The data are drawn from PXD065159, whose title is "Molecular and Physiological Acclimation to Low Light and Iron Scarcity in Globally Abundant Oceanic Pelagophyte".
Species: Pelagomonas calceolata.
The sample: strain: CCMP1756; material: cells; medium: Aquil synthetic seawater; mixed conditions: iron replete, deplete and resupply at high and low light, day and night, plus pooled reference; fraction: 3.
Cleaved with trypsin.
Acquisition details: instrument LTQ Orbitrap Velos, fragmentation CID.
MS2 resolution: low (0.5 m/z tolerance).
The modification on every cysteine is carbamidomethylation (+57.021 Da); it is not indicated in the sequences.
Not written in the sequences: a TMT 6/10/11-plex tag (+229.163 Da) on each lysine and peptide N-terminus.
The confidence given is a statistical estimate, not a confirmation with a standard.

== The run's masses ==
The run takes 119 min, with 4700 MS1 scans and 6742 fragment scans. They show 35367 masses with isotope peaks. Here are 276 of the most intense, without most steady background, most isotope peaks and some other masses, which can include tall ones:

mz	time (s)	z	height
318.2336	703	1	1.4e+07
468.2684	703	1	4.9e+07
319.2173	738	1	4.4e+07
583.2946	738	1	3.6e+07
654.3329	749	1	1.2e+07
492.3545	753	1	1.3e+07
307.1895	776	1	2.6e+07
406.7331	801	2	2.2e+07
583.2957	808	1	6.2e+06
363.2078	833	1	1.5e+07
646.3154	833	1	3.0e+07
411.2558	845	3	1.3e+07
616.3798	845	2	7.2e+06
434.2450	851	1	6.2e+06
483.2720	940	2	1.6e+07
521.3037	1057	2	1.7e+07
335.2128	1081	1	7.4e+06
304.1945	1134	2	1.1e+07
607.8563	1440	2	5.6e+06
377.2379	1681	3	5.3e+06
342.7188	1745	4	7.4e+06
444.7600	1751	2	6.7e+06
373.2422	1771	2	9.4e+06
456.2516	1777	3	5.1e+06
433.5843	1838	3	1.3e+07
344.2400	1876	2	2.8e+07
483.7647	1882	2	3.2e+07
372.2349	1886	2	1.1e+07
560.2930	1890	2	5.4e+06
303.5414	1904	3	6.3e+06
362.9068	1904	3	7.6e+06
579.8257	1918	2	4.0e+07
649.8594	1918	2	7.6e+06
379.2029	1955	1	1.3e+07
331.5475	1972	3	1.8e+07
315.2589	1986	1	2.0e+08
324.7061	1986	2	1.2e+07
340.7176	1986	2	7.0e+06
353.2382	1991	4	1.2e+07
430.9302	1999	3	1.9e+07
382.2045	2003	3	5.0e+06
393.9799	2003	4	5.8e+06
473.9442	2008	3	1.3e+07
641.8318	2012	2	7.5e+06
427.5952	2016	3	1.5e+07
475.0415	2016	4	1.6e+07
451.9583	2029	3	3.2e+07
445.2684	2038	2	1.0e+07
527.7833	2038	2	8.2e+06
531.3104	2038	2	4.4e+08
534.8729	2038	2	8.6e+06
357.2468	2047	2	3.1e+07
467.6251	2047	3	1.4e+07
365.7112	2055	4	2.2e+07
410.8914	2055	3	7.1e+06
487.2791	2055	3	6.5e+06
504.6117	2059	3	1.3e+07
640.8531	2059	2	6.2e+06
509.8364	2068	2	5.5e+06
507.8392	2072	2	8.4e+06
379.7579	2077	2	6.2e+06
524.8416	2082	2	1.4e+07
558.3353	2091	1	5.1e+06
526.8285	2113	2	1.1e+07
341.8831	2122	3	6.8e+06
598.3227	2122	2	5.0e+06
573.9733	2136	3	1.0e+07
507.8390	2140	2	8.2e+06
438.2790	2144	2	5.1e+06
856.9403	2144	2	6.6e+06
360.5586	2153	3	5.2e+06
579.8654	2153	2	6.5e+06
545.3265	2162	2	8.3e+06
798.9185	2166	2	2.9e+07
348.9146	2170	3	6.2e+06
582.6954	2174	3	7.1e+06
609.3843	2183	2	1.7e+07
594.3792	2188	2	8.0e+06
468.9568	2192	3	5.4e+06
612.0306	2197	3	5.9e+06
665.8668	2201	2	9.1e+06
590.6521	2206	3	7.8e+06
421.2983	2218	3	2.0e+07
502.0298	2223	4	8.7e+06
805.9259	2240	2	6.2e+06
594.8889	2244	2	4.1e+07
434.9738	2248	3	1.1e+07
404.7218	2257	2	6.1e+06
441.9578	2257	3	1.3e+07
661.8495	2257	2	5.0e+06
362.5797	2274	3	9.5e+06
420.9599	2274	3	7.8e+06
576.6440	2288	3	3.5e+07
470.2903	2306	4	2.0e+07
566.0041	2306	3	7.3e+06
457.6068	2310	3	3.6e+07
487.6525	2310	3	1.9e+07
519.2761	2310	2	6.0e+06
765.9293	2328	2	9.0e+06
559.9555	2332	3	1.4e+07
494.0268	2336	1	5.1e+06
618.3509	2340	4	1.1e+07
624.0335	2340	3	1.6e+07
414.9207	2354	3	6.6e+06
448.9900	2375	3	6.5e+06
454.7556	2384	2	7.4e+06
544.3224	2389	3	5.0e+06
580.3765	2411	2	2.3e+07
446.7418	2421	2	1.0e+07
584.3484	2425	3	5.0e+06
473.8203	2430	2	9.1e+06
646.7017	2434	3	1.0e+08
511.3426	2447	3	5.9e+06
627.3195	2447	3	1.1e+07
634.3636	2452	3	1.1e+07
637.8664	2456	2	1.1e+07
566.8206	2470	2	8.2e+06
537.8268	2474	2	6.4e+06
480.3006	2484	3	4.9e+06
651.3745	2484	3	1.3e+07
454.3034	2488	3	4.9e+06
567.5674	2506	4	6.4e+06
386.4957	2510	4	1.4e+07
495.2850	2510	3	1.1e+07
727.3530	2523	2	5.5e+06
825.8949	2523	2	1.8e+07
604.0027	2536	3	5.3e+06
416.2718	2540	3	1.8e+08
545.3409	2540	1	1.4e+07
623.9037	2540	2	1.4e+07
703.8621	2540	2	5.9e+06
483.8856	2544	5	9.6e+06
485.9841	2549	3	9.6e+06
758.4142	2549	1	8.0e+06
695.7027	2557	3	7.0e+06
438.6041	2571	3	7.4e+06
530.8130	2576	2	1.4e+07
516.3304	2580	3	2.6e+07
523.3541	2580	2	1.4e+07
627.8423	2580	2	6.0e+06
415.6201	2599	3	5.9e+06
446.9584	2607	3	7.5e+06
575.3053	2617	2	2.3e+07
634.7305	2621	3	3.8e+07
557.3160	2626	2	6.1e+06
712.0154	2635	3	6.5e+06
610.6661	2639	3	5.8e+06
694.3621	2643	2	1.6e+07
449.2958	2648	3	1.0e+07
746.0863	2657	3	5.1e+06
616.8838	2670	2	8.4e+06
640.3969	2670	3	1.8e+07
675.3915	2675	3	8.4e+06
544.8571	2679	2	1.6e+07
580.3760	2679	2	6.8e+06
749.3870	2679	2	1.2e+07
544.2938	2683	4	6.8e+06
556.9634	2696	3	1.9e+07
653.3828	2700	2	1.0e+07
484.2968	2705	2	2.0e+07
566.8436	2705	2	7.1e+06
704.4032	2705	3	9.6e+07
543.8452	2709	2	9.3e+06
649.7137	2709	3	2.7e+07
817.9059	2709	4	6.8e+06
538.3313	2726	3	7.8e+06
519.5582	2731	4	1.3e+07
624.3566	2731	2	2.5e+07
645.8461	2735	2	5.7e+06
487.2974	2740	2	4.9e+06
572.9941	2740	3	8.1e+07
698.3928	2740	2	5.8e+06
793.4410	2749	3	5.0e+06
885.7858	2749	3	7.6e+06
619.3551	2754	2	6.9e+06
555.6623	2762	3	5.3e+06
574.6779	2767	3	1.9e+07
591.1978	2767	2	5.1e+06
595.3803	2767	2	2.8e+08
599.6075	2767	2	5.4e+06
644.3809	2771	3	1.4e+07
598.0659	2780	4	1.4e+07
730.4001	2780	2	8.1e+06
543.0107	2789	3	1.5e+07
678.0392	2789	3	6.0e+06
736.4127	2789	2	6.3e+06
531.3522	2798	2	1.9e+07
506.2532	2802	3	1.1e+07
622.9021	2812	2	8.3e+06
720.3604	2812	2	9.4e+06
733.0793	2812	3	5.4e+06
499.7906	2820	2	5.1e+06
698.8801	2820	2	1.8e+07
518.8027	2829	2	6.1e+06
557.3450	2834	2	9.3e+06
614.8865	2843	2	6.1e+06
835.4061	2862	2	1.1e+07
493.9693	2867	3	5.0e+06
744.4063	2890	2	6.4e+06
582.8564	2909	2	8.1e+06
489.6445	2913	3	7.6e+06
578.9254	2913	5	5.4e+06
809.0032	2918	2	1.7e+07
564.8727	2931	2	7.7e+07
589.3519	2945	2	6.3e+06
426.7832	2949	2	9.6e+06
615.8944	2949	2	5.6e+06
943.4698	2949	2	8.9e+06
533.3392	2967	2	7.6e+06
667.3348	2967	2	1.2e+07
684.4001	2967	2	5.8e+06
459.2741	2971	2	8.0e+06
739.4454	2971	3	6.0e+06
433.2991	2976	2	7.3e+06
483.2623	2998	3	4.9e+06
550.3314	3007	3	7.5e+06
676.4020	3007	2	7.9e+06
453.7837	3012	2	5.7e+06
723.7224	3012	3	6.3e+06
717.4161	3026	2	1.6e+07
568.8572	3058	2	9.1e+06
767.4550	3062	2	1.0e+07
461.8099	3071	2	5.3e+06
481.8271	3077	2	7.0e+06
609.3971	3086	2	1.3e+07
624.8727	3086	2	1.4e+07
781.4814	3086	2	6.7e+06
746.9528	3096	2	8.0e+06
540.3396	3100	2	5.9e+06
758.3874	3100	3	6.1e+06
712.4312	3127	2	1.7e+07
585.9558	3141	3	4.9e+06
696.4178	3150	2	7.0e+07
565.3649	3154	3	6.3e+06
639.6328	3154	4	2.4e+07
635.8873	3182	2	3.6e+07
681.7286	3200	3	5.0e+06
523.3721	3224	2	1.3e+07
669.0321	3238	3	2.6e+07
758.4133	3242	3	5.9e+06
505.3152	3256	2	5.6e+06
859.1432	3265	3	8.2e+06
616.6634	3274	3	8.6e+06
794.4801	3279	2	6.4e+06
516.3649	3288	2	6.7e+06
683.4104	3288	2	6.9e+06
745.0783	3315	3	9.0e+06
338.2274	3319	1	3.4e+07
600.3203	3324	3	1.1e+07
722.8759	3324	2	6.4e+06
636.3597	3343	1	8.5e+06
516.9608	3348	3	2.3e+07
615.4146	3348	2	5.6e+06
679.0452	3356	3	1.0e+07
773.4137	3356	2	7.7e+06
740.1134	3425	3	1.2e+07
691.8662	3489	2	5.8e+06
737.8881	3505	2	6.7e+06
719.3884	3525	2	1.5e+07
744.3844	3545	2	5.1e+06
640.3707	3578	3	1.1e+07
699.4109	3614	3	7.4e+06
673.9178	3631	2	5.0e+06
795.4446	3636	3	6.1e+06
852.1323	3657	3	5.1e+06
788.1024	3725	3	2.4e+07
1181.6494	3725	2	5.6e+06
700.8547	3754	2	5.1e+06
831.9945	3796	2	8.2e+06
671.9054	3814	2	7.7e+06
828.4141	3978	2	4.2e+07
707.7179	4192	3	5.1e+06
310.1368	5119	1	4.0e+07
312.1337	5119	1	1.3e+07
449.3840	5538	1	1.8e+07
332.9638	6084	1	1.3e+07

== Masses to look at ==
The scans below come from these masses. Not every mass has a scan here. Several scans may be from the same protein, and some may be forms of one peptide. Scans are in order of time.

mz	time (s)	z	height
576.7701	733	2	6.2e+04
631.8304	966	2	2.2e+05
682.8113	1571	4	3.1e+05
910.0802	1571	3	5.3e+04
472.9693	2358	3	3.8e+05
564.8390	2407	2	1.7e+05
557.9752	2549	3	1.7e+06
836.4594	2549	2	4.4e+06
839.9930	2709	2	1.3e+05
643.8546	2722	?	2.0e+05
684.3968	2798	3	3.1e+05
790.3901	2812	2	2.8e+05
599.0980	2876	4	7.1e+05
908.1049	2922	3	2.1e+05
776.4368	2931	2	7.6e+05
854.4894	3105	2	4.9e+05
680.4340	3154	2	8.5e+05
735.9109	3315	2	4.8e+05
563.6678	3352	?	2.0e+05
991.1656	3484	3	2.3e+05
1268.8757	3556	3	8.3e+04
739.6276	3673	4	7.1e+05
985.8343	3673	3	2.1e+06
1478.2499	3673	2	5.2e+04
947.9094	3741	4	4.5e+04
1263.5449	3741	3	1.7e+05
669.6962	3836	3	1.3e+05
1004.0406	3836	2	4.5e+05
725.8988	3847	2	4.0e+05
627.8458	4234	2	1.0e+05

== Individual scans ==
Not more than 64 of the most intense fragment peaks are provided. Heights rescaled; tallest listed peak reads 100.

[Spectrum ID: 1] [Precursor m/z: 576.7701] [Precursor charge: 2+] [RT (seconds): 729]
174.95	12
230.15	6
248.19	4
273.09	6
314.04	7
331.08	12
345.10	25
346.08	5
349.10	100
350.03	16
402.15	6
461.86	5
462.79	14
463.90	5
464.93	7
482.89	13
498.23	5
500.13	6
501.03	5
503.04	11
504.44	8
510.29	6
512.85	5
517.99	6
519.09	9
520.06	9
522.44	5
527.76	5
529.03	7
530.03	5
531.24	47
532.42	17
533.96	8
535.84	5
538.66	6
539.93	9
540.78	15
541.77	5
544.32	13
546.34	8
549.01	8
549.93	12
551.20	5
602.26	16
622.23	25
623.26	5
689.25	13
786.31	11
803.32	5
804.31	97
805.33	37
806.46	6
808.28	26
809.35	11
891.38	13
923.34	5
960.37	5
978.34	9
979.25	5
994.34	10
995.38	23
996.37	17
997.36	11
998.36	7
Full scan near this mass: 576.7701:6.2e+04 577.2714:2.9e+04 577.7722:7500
Candidate: DGEASDSSR
Chance of being right: 99%
Interpreted peaks: y1 174.95 | y3-H2O 331.08 | b1 345.10 | y3 349.10 | y3 M+1 350.03 | b2 402.15 | b3 531.24 | b3 M+1 532.42 | y5 551.20 | b4 602.26 | y6 622.23 | y6 M+1 623.26 | b5 689.25 | b6-H2O 786.31 | b6 804.31 | b6 M+1 805.33 | y8 808.28 | y8 M+1 809.35 | b7 891.38 | b8-H2O 960.37 | b8 978.34 | b8 M+1 979.25

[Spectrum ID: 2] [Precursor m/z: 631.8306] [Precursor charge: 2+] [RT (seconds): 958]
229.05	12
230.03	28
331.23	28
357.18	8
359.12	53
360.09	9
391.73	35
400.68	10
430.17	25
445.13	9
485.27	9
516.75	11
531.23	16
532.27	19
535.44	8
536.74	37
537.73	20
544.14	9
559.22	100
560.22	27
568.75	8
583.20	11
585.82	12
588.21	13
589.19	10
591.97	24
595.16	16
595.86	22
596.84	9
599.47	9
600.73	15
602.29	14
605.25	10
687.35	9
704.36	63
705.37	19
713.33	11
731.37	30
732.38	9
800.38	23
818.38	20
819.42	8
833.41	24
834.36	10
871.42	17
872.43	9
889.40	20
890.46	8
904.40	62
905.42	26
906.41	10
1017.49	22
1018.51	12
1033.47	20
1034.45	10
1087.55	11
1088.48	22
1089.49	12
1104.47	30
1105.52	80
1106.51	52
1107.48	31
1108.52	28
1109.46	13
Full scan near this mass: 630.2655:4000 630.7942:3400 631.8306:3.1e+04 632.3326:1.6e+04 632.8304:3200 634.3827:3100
Candidate: EAEATSAQAR
Chance of being right: 99%
Interpreted peaks: y2-NH3 229.05 | a1 331.23 | y3-NH3 357.18 | b1 359.12 | b1 M+1 360.09 | b2 430.17 | y4 445.13 | a3 531.23 | y5 532.27 | b3 559.22 | b3 M+1 560.22 | a4 602.29 | y7 704.36 | y7 M+1 705.37 | b5-H2O 713.33 | b5 731.37 | b5 M+1 732.38 | b6-H2O 800.38 | b6 818.38 | b6 M+1 819.42 | y8 833.41 | y8 M+1 834.36 | b7-H2O 871.42 | b7-H2O M+1 872.43 | b7 889.40 | b7 M+1 890.46 | y9 904.40 | y9 M+1 905.42 | b8 1017.49 | b8 M+1 1018.51 | b9 1088.48 | b9 M+1 1089.49

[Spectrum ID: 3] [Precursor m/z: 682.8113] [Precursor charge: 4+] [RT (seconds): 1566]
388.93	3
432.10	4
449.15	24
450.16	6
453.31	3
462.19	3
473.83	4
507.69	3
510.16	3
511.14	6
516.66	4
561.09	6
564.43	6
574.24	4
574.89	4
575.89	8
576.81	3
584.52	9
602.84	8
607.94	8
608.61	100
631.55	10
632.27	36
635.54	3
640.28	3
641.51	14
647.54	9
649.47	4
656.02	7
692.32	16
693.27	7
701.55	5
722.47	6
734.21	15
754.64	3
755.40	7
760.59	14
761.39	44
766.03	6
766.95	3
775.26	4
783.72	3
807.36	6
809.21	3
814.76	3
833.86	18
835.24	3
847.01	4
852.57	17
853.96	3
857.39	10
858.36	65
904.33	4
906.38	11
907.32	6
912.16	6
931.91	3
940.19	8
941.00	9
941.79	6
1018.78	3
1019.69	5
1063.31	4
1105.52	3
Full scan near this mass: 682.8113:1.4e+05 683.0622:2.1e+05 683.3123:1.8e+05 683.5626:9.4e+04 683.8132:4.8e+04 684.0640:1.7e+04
Candidate: GKCTNQDRECDVDQDCNR
Chance of being right: 99%
Interpreted peaks: y3 449.15 | y3 M+1 450.16 | b11 3+ or y14 3+ 608.61 | b7 2+ 632.27 | b12 3+ 641.51 | y5 692.32 | y5 M+1 693.27 | y11 2+ 734.21 | y6 807.36 | y7 906.38 | y7 M+1 907.32 | b5 1019.69

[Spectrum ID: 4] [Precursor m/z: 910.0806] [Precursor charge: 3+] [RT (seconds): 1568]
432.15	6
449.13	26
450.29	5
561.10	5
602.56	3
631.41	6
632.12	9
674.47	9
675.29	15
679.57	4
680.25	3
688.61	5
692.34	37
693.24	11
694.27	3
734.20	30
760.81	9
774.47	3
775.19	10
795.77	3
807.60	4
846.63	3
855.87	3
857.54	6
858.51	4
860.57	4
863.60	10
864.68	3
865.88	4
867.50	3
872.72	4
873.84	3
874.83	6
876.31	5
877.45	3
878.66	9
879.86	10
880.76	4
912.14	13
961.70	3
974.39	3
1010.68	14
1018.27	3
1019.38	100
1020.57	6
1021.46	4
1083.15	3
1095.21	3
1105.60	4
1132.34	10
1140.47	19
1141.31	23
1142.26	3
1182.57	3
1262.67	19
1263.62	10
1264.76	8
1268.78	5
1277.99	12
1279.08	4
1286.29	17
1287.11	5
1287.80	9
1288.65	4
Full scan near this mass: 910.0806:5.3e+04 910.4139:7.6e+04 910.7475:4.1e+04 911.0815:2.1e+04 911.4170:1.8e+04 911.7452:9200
The same neutral mass as scan 3, at another charge and at about the same time. The peaks in common include scan 3's b7 2+, y3, y5 and y11 2+.
Candidate: GKCTNQDRECDVDQDCNR
Chance of being right: 99%
Interpreted peaks: y3-NH3 432.15 | y3 449.13 | y3 M+1 450.29 | b7 2+ 632.12 | y5-NH3 675.29 | y5 692.34 | y5 M+1 693.24 | y11 2+ 734.20 | b15 3+ 760.81 | b9 2+ 774.47 | b11 2+ or y14 2+ 912.14 | b12 2+ 961.70 | b13 2+ or b5 1019.38 | b14 2+ 1083.15 | b15 2+ 1140.47 | b7 1262.67 | b7 M+1 1263.62 | b17 2+ 1277.99

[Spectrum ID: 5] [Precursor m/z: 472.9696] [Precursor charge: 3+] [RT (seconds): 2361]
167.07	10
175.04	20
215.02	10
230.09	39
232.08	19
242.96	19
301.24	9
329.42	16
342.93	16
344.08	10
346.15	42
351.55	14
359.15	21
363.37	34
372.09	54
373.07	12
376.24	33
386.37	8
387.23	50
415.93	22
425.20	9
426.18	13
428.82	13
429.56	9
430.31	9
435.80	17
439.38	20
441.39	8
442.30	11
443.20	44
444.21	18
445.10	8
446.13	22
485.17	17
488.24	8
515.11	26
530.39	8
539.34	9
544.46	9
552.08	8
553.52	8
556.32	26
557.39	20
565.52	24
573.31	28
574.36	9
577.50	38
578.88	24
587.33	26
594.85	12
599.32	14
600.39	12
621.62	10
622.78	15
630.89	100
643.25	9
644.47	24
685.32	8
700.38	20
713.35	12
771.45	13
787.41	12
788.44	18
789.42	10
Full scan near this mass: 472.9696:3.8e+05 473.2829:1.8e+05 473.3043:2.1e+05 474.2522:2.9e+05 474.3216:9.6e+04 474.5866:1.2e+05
Candidate: KADGVVTLR
Chance of being right: 99%
Interpreted peaks: y1 175.04 | b3 2+ 387.23 | y8 2+ or b4 2+ 415.93 | y4 488.24 | b6 2+ 515.11 | b7 2+ 565.52 | y5 or b1 587.33 | y6 644.47

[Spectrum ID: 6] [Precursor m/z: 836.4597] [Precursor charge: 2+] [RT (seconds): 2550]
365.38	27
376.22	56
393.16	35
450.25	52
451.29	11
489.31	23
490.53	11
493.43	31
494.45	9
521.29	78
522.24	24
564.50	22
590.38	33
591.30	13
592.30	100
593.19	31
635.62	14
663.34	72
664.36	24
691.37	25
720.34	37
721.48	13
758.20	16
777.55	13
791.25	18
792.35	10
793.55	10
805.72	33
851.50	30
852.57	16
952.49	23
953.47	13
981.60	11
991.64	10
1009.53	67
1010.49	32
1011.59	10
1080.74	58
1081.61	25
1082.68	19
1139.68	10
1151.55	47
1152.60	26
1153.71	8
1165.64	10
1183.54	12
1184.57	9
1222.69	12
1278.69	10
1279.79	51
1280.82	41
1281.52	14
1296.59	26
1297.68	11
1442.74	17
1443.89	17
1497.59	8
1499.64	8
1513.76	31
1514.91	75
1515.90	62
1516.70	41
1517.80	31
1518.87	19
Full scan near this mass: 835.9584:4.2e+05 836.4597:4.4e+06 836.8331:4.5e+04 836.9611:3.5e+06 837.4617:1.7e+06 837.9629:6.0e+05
Candidate: YGAAAGTCTTLK
Chance of being right: 99%
Interpreted peaks: y1 376.22 | b1 393.16 | b2 450.25 | b2 M+1 451.29 | y2 489.31 | b3 521.29 | b3 M+1 522.24 | y3 590.38 | y3 M+1 591.30 | b4 592.30 | b4 M+1 593.19 | b5 663.34 | b5 M+1 664.36 | y4 691.37 | b6 720.34 | b6 M+1 721.48 | y5 851.50 | y5 M+1 852.57 | y6 952.49 | y6 M+1 953.47 | y7 1009.53 | y7 M+1 1010.49 | y8 1080.74 | y8 M+1 1081.61 | y9 1151.55 | y9 M+1 1152.60 | b10 1183.54 | b10 M+1 1184.57 | y10 1222.69 | b11-H2O 1278.69 | y11 1279.79 | y11 M+1 1280.82 | b11 1296.59 | b11 M+1 1297.68

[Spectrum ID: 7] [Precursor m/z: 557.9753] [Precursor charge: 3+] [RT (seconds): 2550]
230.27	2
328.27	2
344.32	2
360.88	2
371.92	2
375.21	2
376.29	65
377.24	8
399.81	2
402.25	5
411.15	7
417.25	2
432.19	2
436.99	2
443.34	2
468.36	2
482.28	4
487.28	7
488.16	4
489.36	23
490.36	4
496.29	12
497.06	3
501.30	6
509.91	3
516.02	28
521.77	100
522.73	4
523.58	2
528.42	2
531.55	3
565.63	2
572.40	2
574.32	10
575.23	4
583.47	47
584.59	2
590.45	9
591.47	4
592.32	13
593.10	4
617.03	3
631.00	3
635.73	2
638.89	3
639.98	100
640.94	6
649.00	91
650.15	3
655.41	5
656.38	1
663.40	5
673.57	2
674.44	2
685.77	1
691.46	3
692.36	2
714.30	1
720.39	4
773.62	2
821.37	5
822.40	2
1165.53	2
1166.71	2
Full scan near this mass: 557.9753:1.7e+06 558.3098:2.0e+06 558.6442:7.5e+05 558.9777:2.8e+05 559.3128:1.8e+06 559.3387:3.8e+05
Same neutral mass as scan 6, at another charge and at about the same time. Recurring here: scan 6's b5, b6, y1, y2, y3 and y4.
Candidate: YGAAAGTCTTLK
Chance of being right: 99%
Interpreted peaks: b6 2+ 360.88 | y1 376.29 | y1 M+1 377.24 | b7-H2O 2+ 402.25 | b7 2+ 411.15 | b8-H2O 2+ 482.28 | y2 489.36 | y2 M+1 490.36 | y7-H2O 2+ 496.29 | b4-H2O 574.32 | b4-H2O M+1 575.23 | b10-H2O 2+ 583.47 | y3 590.45 | y3 M+1 591.47 | b4 or b10 2+ 592.32 | b11-H2O 2+ 639.98 | b11 2+ 649.00 | b5 663.40 | y4 691.46 | y4 M+1 692.36 | b6 720.39 | b7 821.37 | b7 M+1 822.40 | b10-H2O 1165.53 | b10-H2O M+1 1166.71

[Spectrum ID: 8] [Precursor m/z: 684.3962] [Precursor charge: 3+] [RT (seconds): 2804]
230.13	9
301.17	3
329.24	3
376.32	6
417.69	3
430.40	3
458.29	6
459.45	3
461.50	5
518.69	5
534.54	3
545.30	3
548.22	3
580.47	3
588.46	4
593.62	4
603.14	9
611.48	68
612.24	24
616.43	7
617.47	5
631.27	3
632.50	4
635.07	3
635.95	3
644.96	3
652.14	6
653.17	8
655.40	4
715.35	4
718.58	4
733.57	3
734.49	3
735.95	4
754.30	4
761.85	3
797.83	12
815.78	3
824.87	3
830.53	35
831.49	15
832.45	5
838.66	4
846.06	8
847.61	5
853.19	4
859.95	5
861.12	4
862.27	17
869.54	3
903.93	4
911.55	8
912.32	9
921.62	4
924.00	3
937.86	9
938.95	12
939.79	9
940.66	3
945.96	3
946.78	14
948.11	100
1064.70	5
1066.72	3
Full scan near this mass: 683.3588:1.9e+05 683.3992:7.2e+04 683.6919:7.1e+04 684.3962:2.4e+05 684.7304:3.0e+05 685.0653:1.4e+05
Candidate: VESAVDWNSTKK
Chance of being right: 99%
Interpreted peaks: b1 329.24 | y1 376.32 | a2 430.40 | b2 458.29 | b3 545.30 | y6 2+ 611.48 | b4 616.43 | b5 715.35 | y8 2+ 718.58 | y2 733.57 | y10 2+ 797.83 | b6 830.53 | b6 M+1 831.49 | b11 2+ 838.66 | y11 2+ 862.27 | y4 921.62

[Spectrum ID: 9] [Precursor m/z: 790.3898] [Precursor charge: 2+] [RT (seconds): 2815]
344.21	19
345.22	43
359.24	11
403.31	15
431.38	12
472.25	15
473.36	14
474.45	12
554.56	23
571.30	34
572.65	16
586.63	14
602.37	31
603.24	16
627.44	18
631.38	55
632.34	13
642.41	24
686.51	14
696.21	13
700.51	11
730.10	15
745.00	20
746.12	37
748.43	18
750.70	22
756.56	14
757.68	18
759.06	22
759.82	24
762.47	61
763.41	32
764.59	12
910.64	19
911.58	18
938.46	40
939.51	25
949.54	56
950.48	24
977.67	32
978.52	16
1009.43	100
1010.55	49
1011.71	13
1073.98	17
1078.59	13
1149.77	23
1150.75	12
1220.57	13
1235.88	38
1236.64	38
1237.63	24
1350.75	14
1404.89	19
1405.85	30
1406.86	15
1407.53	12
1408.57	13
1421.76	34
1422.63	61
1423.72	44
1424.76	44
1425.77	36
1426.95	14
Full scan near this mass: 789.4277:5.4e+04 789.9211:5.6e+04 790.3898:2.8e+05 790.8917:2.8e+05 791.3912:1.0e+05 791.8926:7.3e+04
Candidate: NSAECFAPEGLR
Chance of being right: 99%
Interpreted peaks: b1 344.21 | y3 345.22 | a2 403.31 | b2 431.38 | y5 571.30 | b4 631.38 | b4 M+1 632.34 | y6 642.41 | b6 938.46 | b6 M+1 939.51 | y8 949.54 | y8 M+1 950.48 | b7 1009.43 | b7 M+1 1010.55 | y9 1078.59 | y11 1236.64 | y11 M+1 1237.63 | b11 1405.85 | b11 M+1 1406.86

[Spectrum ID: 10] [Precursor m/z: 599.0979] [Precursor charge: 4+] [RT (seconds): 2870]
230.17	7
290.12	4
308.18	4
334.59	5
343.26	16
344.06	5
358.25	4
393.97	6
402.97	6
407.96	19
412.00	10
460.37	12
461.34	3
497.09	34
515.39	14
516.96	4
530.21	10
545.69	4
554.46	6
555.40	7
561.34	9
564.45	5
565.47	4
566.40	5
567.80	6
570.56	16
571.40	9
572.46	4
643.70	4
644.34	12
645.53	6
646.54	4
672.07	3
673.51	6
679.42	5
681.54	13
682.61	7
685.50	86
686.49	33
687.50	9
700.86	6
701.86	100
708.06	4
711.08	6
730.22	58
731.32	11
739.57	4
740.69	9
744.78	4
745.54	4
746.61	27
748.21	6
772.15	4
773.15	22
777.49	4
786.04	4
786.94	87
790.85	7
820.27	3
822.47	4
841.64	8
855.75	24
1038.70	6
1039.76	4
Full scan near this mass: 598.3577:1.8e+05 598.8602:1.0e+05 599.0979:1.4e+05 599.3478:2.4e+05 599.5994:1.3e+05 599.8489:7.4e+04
Candidate: QVKPFVEDGLHPQTIAR
Chance of being right: 99%
Interpreted peaks: y6 2+ 343.26 | b1 358.25 | b3 2+ 407.96 | y7 2+ 412.00 | y4 460.37 | y4 M+1 461.34 | y9 2+ 497.09 | b5 2+ 530.21 | y10 2+ 554.46 | b11 3+ or b6-H2O 2+ 570.56 | b7 2+ 644.34 | y6 685.50 | y6 M+1 686.49 | b8 2+ 701.86 | b9 2+ 730.22 | b16 3+ 740.69 | b10 2+ 786.94 | y7 822.47

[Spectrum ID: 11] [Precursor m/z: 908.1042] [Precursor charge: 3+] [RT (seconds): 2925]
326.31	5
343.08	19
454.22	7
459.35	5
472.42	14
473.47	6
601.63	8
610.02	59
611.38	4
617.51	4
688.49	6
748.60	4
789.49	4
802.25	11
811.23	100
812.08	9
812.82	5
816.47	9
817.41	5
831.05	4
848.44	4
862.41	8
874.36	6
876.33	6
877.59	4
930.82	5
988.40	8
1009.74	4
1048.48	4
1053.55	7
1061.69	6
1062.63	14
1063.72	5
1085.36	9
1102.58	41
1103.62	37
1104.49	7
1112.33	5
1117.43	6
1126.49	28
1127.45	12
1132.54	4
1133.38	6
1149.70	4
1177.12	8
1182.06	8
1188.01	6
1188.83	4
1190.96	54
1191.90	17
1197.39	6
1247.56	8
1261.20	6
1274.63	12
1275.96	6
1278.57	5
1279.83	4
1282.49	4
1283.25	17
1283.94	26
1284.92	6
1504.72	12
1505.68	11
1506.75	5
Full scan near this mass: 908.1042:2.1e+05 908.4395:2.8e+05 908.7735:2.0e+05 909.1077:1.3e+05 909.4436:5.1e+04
Candidate: TQGTAQNGDWTDRSLNFEEPAR
Chance of being right: 99%
Interpreted peaks: y3-NH3 326.31 | y3 343.08 | y4-H2O 454.22 | b2 459.35 | y4 472.42 | y4 M+1 473.47 | y10 2+ 610.02 | b4 617.51 | b5 688.49 | y13-H2O 2+ or y13-NH3 2+ 802.25 | y13 2+ 811.23 | b6 816.47 | b6 M+1 817.41 | b13 2+ 831.05 | y7 862.41 | b14 2+ 874.36 | b16 2+ 988.40 | y18 2+ 1053.55 | b17 2+ 1061.69 | y9 1062.63 | y9 M+1 1063.72 | b9 1102.58 | b18 2+ 1126.49 | y20 2+ 1132.54 | b19 2+ 1190.96 | b21 2+ 1274.63 | b12 1504.72 | b12 M+1 1505.68

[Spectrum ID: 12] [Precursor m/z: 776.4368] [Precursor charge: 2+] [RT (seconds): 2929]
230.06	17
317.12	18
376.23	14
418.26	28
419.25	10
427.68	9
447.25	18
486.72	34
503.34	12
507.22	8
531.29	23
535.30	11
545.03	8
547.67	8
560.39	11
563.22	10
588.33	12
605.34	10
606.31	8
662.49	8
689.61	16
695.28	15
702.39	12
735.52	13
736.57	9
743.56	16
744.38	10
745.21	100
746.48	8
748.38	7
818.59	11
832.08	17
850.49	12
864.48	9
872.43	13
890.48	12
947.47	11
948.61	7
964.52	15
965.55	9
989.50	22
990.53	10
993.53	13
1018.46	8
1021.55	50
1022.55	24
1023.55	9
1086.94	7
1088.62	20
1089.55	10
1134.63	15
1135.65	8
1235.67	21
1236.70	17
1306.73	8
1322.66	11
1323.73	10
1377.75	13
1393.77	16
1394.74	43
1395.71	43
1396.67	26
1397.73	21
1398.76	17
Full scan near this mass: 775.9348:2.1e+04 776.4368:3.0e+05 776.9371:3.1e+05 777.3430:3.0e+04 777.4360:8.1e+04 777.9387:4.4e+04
Candidate: STIGNSTVVFAAR
Chance of being right: 99%
Interpreted peaks: y3 or b1 317.12 | b2 418.26 | b2 M+1 419.25 | y4-NH3 447.25 | a3 503.34 | b3 531.29 | a4 560.39 | y5 563.22 | b4 588.33 | y6 662.49 | b5 702.39 | y8 850.49 | b7-H2O 872.43 | b7 890.48 | y9-NH3 947.47 | y9-NH3 M+1 948.61 | y9 964.52 | y9 M+1 965.55 | b8 989.50 | b8 M+1 990.53 | y10 1021.55 | y10 M+1 1022.55 | b9 1088.62 | b9 M+1 1089.55 | y11 1134.63 | y11 M+1 1135.65 | y12 or b10 1235.67 | b11 1306.73 | b12 1377.75

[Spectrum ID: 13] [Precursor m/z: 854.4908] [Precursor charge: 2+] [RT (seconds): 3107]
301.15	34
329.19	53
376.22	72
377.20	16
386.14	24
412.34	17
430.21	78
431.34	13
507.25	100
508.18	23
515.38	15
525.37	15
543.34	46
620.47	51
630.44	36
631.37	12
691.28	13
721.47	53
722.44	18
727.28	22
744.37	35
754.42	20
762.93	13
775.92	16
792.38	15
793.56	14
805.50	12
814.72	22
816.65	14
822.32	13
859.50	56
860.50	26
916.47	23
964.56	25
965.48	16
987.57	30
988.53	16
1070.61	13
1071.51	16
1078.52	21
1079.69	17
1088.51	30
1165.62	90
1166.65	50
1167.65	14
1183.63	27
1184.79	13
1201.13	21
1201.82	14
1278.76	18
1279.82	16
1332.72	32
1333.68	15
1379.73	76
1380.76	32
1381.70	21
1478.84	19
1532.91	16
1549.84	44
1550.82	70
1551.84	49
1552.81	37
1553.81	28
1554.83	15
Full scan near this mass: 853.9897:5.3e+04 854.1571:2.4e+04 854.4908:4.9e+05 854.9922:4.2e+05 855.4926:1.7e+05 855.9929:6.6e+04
Candidate: VTISNDGATIMK
Chance of being right: 99%
Interpreted peaks: a1 301.15 | b1 329.19 | y1 376.22 | y1 M+1 377.20 | b2-H2O 412.34 | b2 430.21 | b2 M+1 431.34 | y2 507.25 | y2 M+1 508.18 | a3 515.38 | b3-H2O 525.37 | b3 543.34 | y3 620.47 | b4 630.44 | b4 M+1 631.37 | y4 721.47 | y4 M+1 722.44 | b5 744.37 | y5 792.38 | b6 859.50 | b6 M+1 860.50 | b7 916.47 | y7 964.56 | y7 M+1 965.48 | b8 987.57 | b8 M+1 988.53 | b9-H2O 1070.61 | b9-NH3 1071.51 | y8 1078.52 | y8 M+1 1079.69 | b9 1088.51 | y9 1165.62 | y9 M+1 1166.65 | b10-H2O 1183.63 | b10-H2O M+1 1184.79 | y10 1278.76 | y10 M+1 1279.82 | b11 1332.72 | b11 M+1 1333.68 | y11 1379.73 | y11 M+1 1380.76

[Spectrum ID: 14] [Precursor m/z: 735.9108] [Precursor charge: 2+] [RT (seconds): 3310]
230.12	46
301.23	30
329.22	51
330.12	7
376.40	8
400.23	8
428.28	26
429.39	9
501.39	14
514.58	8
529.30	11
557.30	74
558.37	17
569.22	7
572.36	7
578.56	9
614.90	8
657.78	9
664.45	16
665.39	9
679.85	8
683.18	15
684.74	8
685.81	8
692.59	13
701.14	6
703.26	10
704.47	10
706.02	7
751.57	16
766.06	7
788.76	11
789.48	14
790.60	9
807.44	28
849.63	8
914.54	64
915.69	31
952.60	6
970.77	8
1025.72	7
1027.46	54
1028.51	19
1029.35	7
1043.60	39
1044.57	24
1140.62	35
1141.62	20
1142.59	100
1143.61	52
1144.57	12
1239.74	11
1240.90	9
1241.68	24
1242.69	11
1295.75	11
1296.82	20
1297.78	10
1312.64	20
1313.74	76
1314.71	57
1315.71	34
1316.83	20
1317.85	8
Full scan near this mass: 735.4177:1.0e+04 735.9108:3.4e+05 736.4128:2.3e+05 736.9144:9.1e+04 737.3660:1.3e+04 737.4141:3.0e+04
Candidate: VVEYSYGLVGR
Chance of being right: 99%
Interpreted peaks: a1 301.23 | b1 329.22 | y7 2+ 376.40 | a2 400.23 | b2 428.28 | b2 M+1 429.39 | y5 501.39 | a3 529.30 | b3 557.30 | b3 M+1 558.37 | y6 664.45 | y6 M+1 665.39 | b5-H2O 789.48 | b5-H2O M+1 790.60 | b5 807.44 | y8 914.54 | y8 M+1 915.69 | b6-H2O 952.60 | b7 1027.46 | b7 M+1 1028.51 | y9 1043.60 | y9 M+1 1044.57 | b8 1140.62 | b8 M+1 1141.62 | y10 1142.59 | y10 M+1 1143.61 | b9 1239.74 | b9 M+1 1240.90 | b10 1296.82 | b10 M+1 1297.78

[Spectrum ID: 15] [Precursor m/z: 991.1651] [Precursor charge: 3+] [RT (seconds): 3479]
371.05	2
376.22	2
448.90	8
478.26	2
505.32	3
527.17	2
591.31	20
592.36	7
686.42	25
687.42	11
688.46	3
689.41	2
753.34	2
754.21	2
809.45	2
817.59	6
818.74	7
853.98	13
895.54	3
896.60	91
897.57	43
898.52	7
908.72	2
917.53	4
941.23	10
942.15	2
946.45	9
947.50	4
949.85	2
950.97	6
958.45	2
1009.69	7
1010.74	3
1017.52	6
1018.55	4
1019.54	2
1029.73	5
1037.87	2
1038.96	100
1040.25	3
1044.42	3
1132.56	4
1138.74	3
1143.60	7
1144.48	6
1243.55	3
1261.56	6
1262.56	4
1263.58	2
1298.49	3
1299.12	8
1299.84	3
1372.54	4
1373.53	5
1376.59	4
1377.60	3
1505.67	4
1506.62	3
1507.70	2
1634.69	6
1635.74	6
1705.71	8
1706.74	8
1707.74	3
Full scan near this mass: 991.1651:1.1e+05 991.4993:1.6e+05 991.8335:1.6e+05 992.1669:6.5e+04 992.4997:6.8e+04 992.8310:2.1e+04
Candidate: TM(ox)IPEEADEDEEAQEIPLPNVK
Chance of being right: 99%
Interpreted peaks: y1 376.22 | y6 2+ 448.90 | b2 478.26 | y7 2+ 505.32 | b3 591.31 | b3 M+1 592.36 | y4 686.42 | y4 M+1 687.42 | b11 2+ 753.34 | y6 896.60 | y6 M+1 897.57 | b14 2+ 917.53 | b6 946.45 | b6 M+1 947.50 | y7 1009.69 | y7 M+1 1010.74 | b7 1017.52 | b7 M+1 1018.55 | b8 1132.56 | y8 1138.74 | b18 2+ 1143.60 | b9-H2O 1243.55 | b9 1261.56 | b9 M+1 1262.56 | b10 1376.59 | b10 M+1 1377.60 | b11 1505.67 | b11 M+1 1506.62 | b12 1634.69 | b12 M+1 1635.74 | b13 1705.71 | b13 M+1 1706.74

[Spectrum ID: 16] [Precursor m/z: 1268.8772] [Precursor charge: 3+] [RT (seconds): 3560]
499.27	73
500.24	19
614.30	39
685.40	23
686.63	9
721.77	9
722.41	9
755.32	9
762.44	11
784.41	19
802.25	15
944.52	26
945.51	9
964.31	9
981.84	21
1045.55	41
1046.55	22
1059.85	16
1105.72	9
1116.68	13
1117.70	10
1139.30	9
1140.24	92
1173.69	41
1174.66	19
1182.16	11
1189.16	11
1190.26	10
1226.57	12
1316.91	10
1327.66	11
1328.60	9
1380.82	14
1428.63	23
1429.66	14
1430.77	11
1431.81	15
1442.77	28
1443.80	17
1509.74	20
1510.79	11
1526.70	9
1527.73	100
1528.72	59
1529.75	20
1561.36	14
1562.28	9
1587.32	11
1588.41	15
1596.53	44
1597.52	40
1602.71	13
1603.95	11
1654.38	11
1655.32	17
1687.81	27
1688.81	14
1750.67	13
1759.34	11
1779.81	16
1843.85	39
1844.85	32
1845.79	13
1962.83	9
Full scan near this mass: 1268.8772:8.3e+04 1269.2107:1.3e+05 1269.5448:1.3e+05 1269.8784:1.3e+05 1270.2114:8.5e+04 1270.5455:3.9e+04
Candidate: WSVCSDDM(ox)TTVCGVDEDCPATGATCVADPLGGR
Chance of being right: 98%
Interpreted peaks: y5 499.27 | y5 M+1 500.24 | y6 614.30 | y7 685.40 | b4 762.44 | y8 784.41 | y16 2+ 802.25 | y9 944.52 | y9 M+1 945.51 | y19 2+ 981.84 | y10 1045.55 | y10 M+1 1046.55 | y21 2+ 1059.85 | y11 1116.68 | y11 M+1 1117.70 | y12 1173.69 | y12 M+1 1174.66 | b18 2+ 1182.16 | y23 2+ 1189.16 | b8 1226.57 | b21 2+ 1316.91 | b9 or y14-H2O 1327.66 | b23 2+ 1380.82 | b10 1428.63 | b10 M+1 1429.66 | y15 1442.77 | y15 M+1 1443.80 | b11-H2O 1509.74 | b11-H2O M+1 1510.79 | b11 1527.73 | b11 M+1 1528.72 | b27-H2O 2+ 1587.32 | b27 2+ 1596.53 | b12 1687.81 | b12 M+1 1688.81 | b14 1843.85 | b14 M+1 1844.85

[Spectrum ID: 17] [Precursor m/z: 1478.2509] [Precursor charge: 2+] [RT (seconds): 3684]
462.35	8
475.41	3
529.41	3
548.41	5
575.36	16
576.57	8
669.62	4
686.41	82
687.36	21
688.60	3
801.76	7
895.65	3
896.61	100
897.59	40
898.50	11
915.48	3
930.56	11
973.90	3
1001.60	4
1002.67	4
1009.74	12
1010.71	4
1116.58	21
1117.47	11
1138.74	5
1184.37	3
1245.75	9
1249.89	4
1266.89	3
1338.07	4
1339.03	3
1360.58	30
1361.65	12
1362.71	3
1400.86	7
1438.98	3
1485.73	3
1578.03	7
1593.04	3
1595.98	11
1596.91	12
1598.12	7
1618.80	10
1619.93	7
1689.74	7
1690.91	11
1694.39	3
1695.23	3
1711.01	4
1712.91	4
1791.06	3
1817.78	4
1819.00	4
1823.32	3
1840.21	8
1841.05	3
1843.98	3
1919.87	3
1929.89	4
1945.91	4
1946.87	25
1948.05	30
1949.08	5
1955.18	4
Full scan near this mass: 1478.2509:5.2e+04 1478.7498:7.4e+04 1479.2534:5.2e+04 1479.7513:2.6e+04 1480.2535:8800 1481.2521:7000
Relative to scan 15, this peptide measures about 15.99 Da lighter. Recurring here: that scan's y4, y6, y7 and y8. Shifted by that mass: scan 15's b2 to 462.35, b3 to 575.36, b6 to 930.56, b7 to 1001.60, b8 to 1116.58.
Candidate: TMIPEEADEDEEAQEIPLPNVK
Chance of being right: 99%
Interpreted peaks: b2 462.35 | y2 475.41 | b3 575.36 | y4 686.41 | y4 M+1 687.36 | y6 896.61 | y6 M+1 897.59 | b6 930.56 | b7 1001.60 | y7 1009.74 | y7 M+1 1010.71 | b8 1116.58 | b8 M+1 1117.47 | y8 1138.74 | b9 1245.75 | y9-NH3 1249.89 | y9 1266.89 | y10 1338.07 | y10 M+1 1339.03 | b10 1360.58 | b10 M+1 1361.65 | y12-H2O 1578.03 | y12 1595.98 | y12 M+1 1596.91 | b12 1618.80 | b12 M+1 1619.93 | b13 1689.74 | y13 1711.01 | b14 1817.78 | y14 1840.21 | y14 M+1 1841.05 | b15-NH3 1929.89 | b15 1946.87 | b15 M+1 1948.05 | y15 1955.18

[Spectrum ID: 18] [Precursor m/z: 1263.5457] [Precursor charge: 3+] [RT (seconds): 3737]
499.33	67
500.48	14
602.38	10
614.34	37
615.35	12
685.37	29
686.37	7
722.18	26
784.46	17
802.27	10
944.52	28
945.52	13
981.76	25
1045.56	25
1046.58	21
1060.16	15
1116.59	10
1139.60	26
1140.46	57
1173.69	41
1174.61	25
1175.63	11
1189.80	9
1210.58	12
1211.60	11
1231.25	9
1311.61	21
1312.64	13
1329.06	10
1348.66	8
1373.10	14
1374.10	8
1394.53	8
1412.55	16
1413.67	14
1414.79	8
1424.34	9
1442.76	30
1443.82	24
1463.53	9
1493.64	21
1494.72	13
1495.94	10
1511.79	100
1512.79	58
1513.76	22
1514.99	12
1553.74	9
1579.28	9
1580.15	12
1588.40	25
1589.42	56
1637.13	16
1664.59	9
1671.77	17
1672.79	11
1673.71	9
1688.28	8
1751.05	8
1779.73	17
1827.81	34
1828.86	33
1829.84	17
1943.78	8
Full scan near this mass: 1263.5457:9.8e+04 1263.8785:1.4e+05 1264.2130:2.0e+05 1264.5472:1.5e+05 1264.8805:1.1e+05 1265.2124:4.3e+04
Relative to scan 16, this peptide measures about 15.99 Da lighter. The peaks in common include scan 16's y8, y9, y10, y11, y12, y15, y16 2+ and y19 2+. Shifted by that mass, divided by the ion's charge: that scan's b8 to 1210.58, b11 to 1511.79, b12 to 1671.77, b14 to 1827.81, b27 2+ to 1588.40.
Candidate: WSVCSDDMTTVCGVDEDCPATGATCVADPLGGR
Chance of being right: 99%
Interpreted peaks: y5 499.33 | y5 M+1 500.48 | b3 602.38 | y6 614.34 | y6 M+1 615.35 | y7 685.37 | y7 M+1 686.37 | y15 2+ 722.18 | y8 784.46 | y16 2+ 802.27 | y9 944.52 | y9 M+1 945.52 | y19 2+ 981.76 | y10 1045.56 | y11 1116.59 | y22 2+ 1139.60 | y12 1173.69 | y12 M+1 1174.61 | b8 1210.58 | b8 M+1 1211.60 | b9 1311.61 | b9 M+1 1312.64 | y15 1442.76 | y15 M+1 1443.82 | b11-H2O 1493.64 | b11-H2O M+1 1494.72 | b11 1511.79 | b11 M+1 1512.79 | b27-H2O 2+ 1579.28 | b27 2+ 1588.40 | b12 1671.77 | b12 M+1 1672.79 | b30 2+ 1751.05 | b31 2+ 1779.73 | b14 1827.81 | b14 M+1 1828.86

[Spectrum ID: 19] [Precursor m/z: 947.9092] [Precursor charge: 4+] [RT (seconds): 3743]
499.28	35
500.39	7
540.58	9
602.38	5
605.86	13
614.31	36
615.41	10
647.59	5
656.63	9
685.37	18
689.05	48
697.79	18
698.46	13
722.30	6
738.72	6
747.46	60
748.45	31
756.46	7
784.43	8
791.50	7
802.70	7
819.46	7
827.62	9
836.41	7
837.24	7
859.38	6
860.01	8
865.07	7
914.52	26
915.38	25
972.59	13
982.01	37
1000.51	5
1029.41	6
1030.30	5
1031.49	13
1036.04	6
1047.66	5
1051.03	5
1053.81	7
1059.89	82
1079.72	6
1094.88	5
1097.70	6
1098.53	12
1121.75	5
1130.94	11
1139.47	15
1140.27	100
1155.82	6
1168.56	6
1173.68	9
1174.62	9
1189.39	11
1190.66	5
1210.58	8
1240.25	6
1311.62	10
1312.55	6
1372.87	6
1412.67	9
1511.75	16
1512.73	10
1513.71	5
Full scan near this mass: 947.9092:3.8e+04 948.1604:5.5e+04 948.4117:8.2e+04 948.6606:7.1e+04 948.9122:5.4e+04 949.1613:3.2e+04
Same neutral mass as scan 18, in a different charge state and at about the same time. Shared peaks include that scan's b9, b11, y5, y6, y7, y8, y12 and y22 2+.
Candidate: WSVCSDDMTTVCGVDEDCPATGATCVADPLGGR
Chance of being right: 90%
Interpreted peaks: y5 499.28 | y5 M+1 500.39 | b3 602.38 | b8 2+ 605.86 | y6 614.31 | y6 M+1 615.41 | y7 685.37 | y8 784.43 | y17 2+ 859.38 | b14 2+ 914.52 | y19-H2O 2+ 972.59 | y21 2+ 1059.89 | y11-H2O 1098.53 | y22-NH3 2+ or y22-H2O 2+ 1130.94 | y22 2+ 1139.47 | y12 1173.68 | y23 2+ 1189.39 | b8 1210.58 | b9 1311.62 | b9 M+1 1312.55 | b10 1412.67 | b11 1511.75 | b11 M+1 1512.73

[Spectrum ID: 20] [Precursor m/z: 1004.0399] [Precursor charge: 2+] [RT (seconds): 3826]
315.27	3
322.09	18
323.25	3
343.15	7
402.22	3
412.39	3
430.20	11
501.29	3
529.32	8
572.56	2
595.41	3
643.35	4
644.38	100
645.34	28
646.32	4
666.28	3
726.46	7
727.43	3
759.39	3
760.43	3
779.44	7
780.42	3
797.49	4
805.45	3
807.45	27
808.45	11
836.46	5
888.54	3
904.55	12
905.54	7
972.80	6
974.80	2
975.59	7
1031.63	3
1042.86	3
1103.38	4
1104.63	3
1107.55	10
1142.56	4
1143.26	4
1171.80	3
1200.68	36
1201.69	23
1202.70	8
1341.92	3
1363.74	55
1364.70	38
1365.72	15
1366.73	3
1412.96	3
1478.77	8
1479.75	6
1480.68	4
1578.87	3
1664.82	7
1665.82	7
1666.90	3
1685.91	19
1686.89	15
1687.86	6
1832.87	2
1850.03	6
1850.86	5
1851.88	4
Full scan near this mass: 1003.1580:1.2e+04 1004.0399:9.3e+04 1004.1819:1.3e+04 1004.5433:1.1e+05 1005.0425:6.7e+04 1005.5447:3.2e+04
Candidate: LSVDYPVPAGLAGTDFR
Chance of being right: 99%
Interpreted peaks: a1 315.27 | y2 322.09 | b1 343.15 | a2 402.22 | b2-H2O 412.39 | b2 430.20 | a3 501.29 | b3 529.32 | y5 595.41 | b4 644.38 | b4 M+1 645.34 | y6 666.28 | b5 807.45 | b5 M+1 808.45 | y8 836.46 | b6 904.55 | b6 M+1 905.54 | a7 975.59 | b9 1171.80 | y12 1200.68 | y12 M+1 1201.69 | y13 1363.74 | y13 M+1 1364.70 | y14 1478.77 | y14 M+1 1479.75 | y16 1664.82 | y16 M+1 1665.82 | b15 1685.91 | b15 M+1 1686.89 | b16 1832.87

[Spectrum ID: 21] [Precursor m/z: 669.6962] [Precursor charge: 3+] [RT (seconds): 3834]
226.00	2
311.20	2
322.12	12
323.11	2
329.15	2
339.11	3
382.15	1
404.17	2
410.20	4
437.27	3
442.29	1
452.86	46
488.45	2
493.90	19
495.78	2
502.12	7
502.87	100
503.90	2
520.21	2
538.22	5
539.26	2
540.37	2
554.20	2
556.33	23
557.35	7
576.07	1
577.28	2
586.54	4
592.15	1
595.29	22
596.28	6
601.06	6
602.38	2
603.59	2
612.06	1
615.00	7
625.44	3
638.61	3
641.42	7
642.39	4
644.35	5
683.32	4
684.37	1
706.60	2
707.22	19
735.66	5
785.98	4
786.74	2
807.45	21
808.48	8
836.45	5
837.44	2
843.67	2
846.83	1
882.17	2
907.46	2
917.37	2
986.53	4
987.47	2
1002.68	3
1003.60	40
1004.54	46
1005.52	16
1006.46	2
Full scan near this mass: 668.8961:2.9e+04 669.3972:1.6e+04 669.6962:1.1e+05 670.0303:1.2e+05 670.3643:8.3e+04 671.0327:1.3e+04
Same neutral mass as scan 20, at another charge and at about the same time. Shared peaks include scan 20's b4, b5, y2, y5 and y8.
Candidate: LSVDYPVPAGLAGTDFR
Chance of being right: 99%
Interpreted peaks: y2 322.12 | y3 437.27 | b6 2+ 452.86 | y10-H2O 2+ 493.90 | y10 2+ 502.87 | y4 538.22 | y4 M+1 539.26 | y5 595.29 | y5 M+1 596.28 | y12 2+ 601.06 | b10 2+ 615.00 | b4 644.35 | b12 2+ 707.22 | b14 2+ 785.98 | b5 807.45 | b5 M+1 808.48 | y8 836.45 | y8 M+1 837.44 | y9 907.46 | b7 1003.60 | y10 1004.54 | y10 M+1 1005.52

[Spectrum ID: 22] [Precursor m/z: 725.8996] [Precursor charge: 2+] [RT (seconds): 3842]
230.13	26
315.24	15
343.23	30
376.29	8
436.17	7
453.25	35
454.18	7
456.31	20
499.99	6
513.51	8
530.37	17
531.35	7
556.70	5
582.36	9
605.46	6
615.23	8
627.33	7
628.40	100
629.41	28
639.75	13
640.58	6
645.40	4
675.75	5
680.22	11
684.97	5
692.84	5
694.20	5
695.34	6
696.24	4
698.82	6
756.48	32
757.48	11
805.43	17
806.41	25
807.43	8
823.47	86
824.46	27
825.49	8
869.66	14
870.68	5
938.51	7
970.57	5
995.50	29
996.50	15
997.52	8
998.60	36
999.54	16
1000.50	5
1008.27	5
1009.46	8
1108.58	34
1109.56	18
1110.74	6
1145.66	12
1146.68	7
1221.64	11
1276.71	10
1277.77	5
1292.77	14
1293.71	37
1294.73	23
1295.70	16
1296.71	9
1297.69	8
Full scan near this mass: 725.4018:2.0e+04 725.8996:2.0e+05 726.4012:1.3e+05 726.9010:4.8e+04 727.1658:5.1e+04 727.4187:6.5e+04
Candidate: LLGDQIEFMR
Chance of being right: 99%
Interpreted peaks: a1 315.24 | b1 343.23 | y3-NH3 436.17 | y3 453.25 | y3 M+1 454.18 | b2 456.31 | b3 513.51 | y4 582.36 | b4 628.40 | b4 M+1 629.41 | y5 695.34 | b5 756.48 | b5 M+1 757.48 | y6-H2O 805.43 | y6-NH3 806.41 | y6-NH3 M+1 807.43 | y6 823.47 | y6 M+1 824.46 | b6 869.66 | b6 M+1 870.68 | y7 938.51 | a7 970.57 | y8 995.50 | y8 M+1 996.50 | b7 998.60 | b7 M+1 999.54 | y9 1108.58 | y9 M+1 1109.56 | b8 1145.66 | b8 M+1 1146.68 | b9 1276.71 | b9 M+1 1277.77

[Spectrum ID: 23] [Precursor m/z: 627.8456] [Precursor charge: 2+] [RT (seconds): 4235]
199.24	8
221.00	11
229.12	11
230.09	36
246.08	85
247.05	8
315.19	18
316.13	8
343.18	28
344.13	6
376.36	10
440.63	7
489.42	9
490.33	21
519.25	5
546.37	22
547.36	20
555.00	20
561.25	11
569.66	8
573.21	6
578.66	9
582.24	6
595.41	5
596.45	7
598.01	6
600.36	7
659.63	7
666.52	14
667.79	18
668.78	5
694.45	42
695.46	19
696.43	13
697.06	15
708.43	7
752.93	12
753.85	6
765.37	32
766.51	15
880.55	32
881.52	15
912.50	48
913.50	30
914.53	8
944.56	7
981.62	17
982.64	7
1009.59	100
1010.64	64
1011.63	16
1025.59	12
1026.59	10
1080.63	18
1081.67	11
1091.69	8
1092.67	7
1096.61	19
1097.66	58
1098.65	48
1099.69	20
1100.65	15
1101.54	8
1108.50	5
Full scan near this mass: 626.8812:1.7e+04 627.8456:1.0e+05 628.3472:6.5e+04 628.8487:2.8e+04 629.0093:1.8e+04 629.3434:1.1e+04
Candidate: LFGFWEAR
Chance of being right: 99%
Interpreted peaks: y2-NH3 229.12 | y2 246.08 | a1 315.19 | b1 343.18 | b2 490.33 | a3 519.25 | b3 547.36 | y4 561.25 | b4 694.45 | b4 M+1 695.46 | y5 708.43 | y6 765.37 | y6 M+1 766.51 | b5 880.55 | b5 M+1 881.52 | y7 912.50 | y7 M+1 913.50 | b6 1009.59 | b6 M+1 1010.64 | b7 1080.63 | b7 M+1 1081.67

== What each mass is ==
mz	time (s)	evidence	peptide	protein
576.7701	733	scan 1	DGEASDSSR	Uncharacterized protein (A0A8J2SX54)
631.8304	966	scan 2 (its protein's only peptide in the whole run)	EAEATSAQAR	Spindle assembly abnormal protein 6 N-terminal domain-containing protein (A0A8J2SPA7) (rests on one peptide)
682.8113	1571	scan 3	GKCTNQDRECDVDQDCNR	Uncharacterized protein (A0A8J2SX54)
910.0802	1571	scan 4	GKCTNQDRECDVDQDCNR	Uncharacterized protein (A0A8J2SX54)
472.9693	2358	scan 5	KADGVVTLR	Uncharacterized protein (A0A8J2SX54)
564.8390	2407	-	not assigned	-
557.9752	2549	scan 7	YGAAAGTCTTLK	Uncharacterized protein (A0A8J2SX54)
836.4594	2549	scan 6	YGAAAGTCTTLK	Uncharacterized protein (A0A8J2SX54)
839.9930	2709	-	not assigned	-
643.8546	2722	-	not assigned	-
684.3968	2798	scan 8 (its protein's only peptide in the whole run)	VESAVDWNSTKK	JmjC domain-containing protein (A0A8J2SEY4) (rests on one peptide)
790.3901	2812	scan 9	NSAECFAPEGLR	Choline transporter-like protein (A0A8J2WYJ2)
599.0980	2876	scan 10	QVKPFVEDGLHPQTIAR	T-complex protein 1 subunit eta (A0A8J2SMC1)
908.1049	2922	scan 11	TQGTAQNGDWTDRSLNFEEPAR	Uncharacterized protein (A0A8J2SX54)
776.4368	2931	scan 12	STIGNSTVVFAAR	Choline transporter-like protein (A0A8J2WYJ2)
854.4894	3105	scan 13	VTISNDGATIMK	T-complex protein 1 subunit eta (A0A8J2SMC1)
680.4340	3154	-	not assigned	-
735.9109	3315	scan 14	VVEYSYGLVGR	Uncharacterized protein (A0A8J2SX54)
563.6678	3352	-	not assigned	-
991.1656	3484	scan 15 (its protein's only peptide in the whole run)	TM(ox)IPEEADEDEEAQEIPLPNVK	Ubiquitin-like domain-containing protein (A0A8J2S9E5) (rests on one peptide)
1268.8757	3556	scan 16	WSVCSDDM(ox)TTVCGVDEDCPATGATCVADPLGGR	Uncharacterized protein (A0A8J2SX54)
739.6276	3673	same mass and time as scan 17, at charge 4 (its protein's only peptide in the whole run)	TMIPEEADEDEEAQEIPLPNVK	Ubiquitin-like domain-containing protein (A0A8J2S9E5) (rests on one peptide)
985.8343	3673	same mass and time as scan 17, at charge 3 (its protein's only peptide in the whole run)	TMIPEEADEDEEAQEIPLPNVK	Ubiquitin-like domain-containing protein (A0A8J2S9E5) (rests on one peptide)
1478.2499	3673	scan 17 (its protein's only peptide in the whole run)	TMIPEEADEDEEAQEIPLPNVK	Ubiquitin-like domain-containing protein (A0A8J2S9E5) (rests on one peptide)
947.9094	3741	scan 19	WSVCSDDMTTVCGVDEDCPATGATCVADPLGGR	Uncharacterized protein (A0A8J2SX54)
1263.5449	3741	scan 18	WSVCSDDMTTVCGVDEDCPATGATCVADPLGGR	Uncharacterized protein (A0A8J2SX54)
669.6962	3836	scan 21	LSVDYPVPAGLAGTDFR	Uncharacterized protein (A0A8J2SX54)
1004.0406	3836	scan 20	LSVDYPVPAGLAGTDFR	Uncharacterized protein (A0A8J2SX54)
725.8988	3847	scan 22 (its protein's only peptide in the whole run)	LLGDQIEFMR	Lipoyl-binding domain-containing protein (A0A8J2SBT2) (rests on one peptide)
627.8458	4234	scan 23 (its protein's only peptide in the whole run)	LFGFWEAR	Mitochondrial import inner membrane translocase subunit TIM50 (A0A8J2S7P1) (rests on one peptide)

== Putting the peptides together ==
- Scans 1, 3, 4, 5, 6, 7, 11, 14, 16, 18, 19, 20 and 21: 8 peptides of Uncharacterized protein (PECAL_5P24030, A0A8J2SX54). These scans cover residues 277-288, 579-596, 779-787, 927-948, 1058-1068, 1551-1583, 2012-2028 and 2378-2386 of its 2474 residues.
- Scans 9 and 12: 2 peptides of Choline transporter-like protein (PECAL_4P08060, A0A8J2WYJ2). These scans cover residues 470-482 and 674-685 of its 708 residues.
- Scans 10 and 13: 2 peptides of T-complex protein 1 subunit eta (PECAL_2P22800, A0A8J2SMC1). These scans cover residues 67-78 and 118-134 of its 579 residues.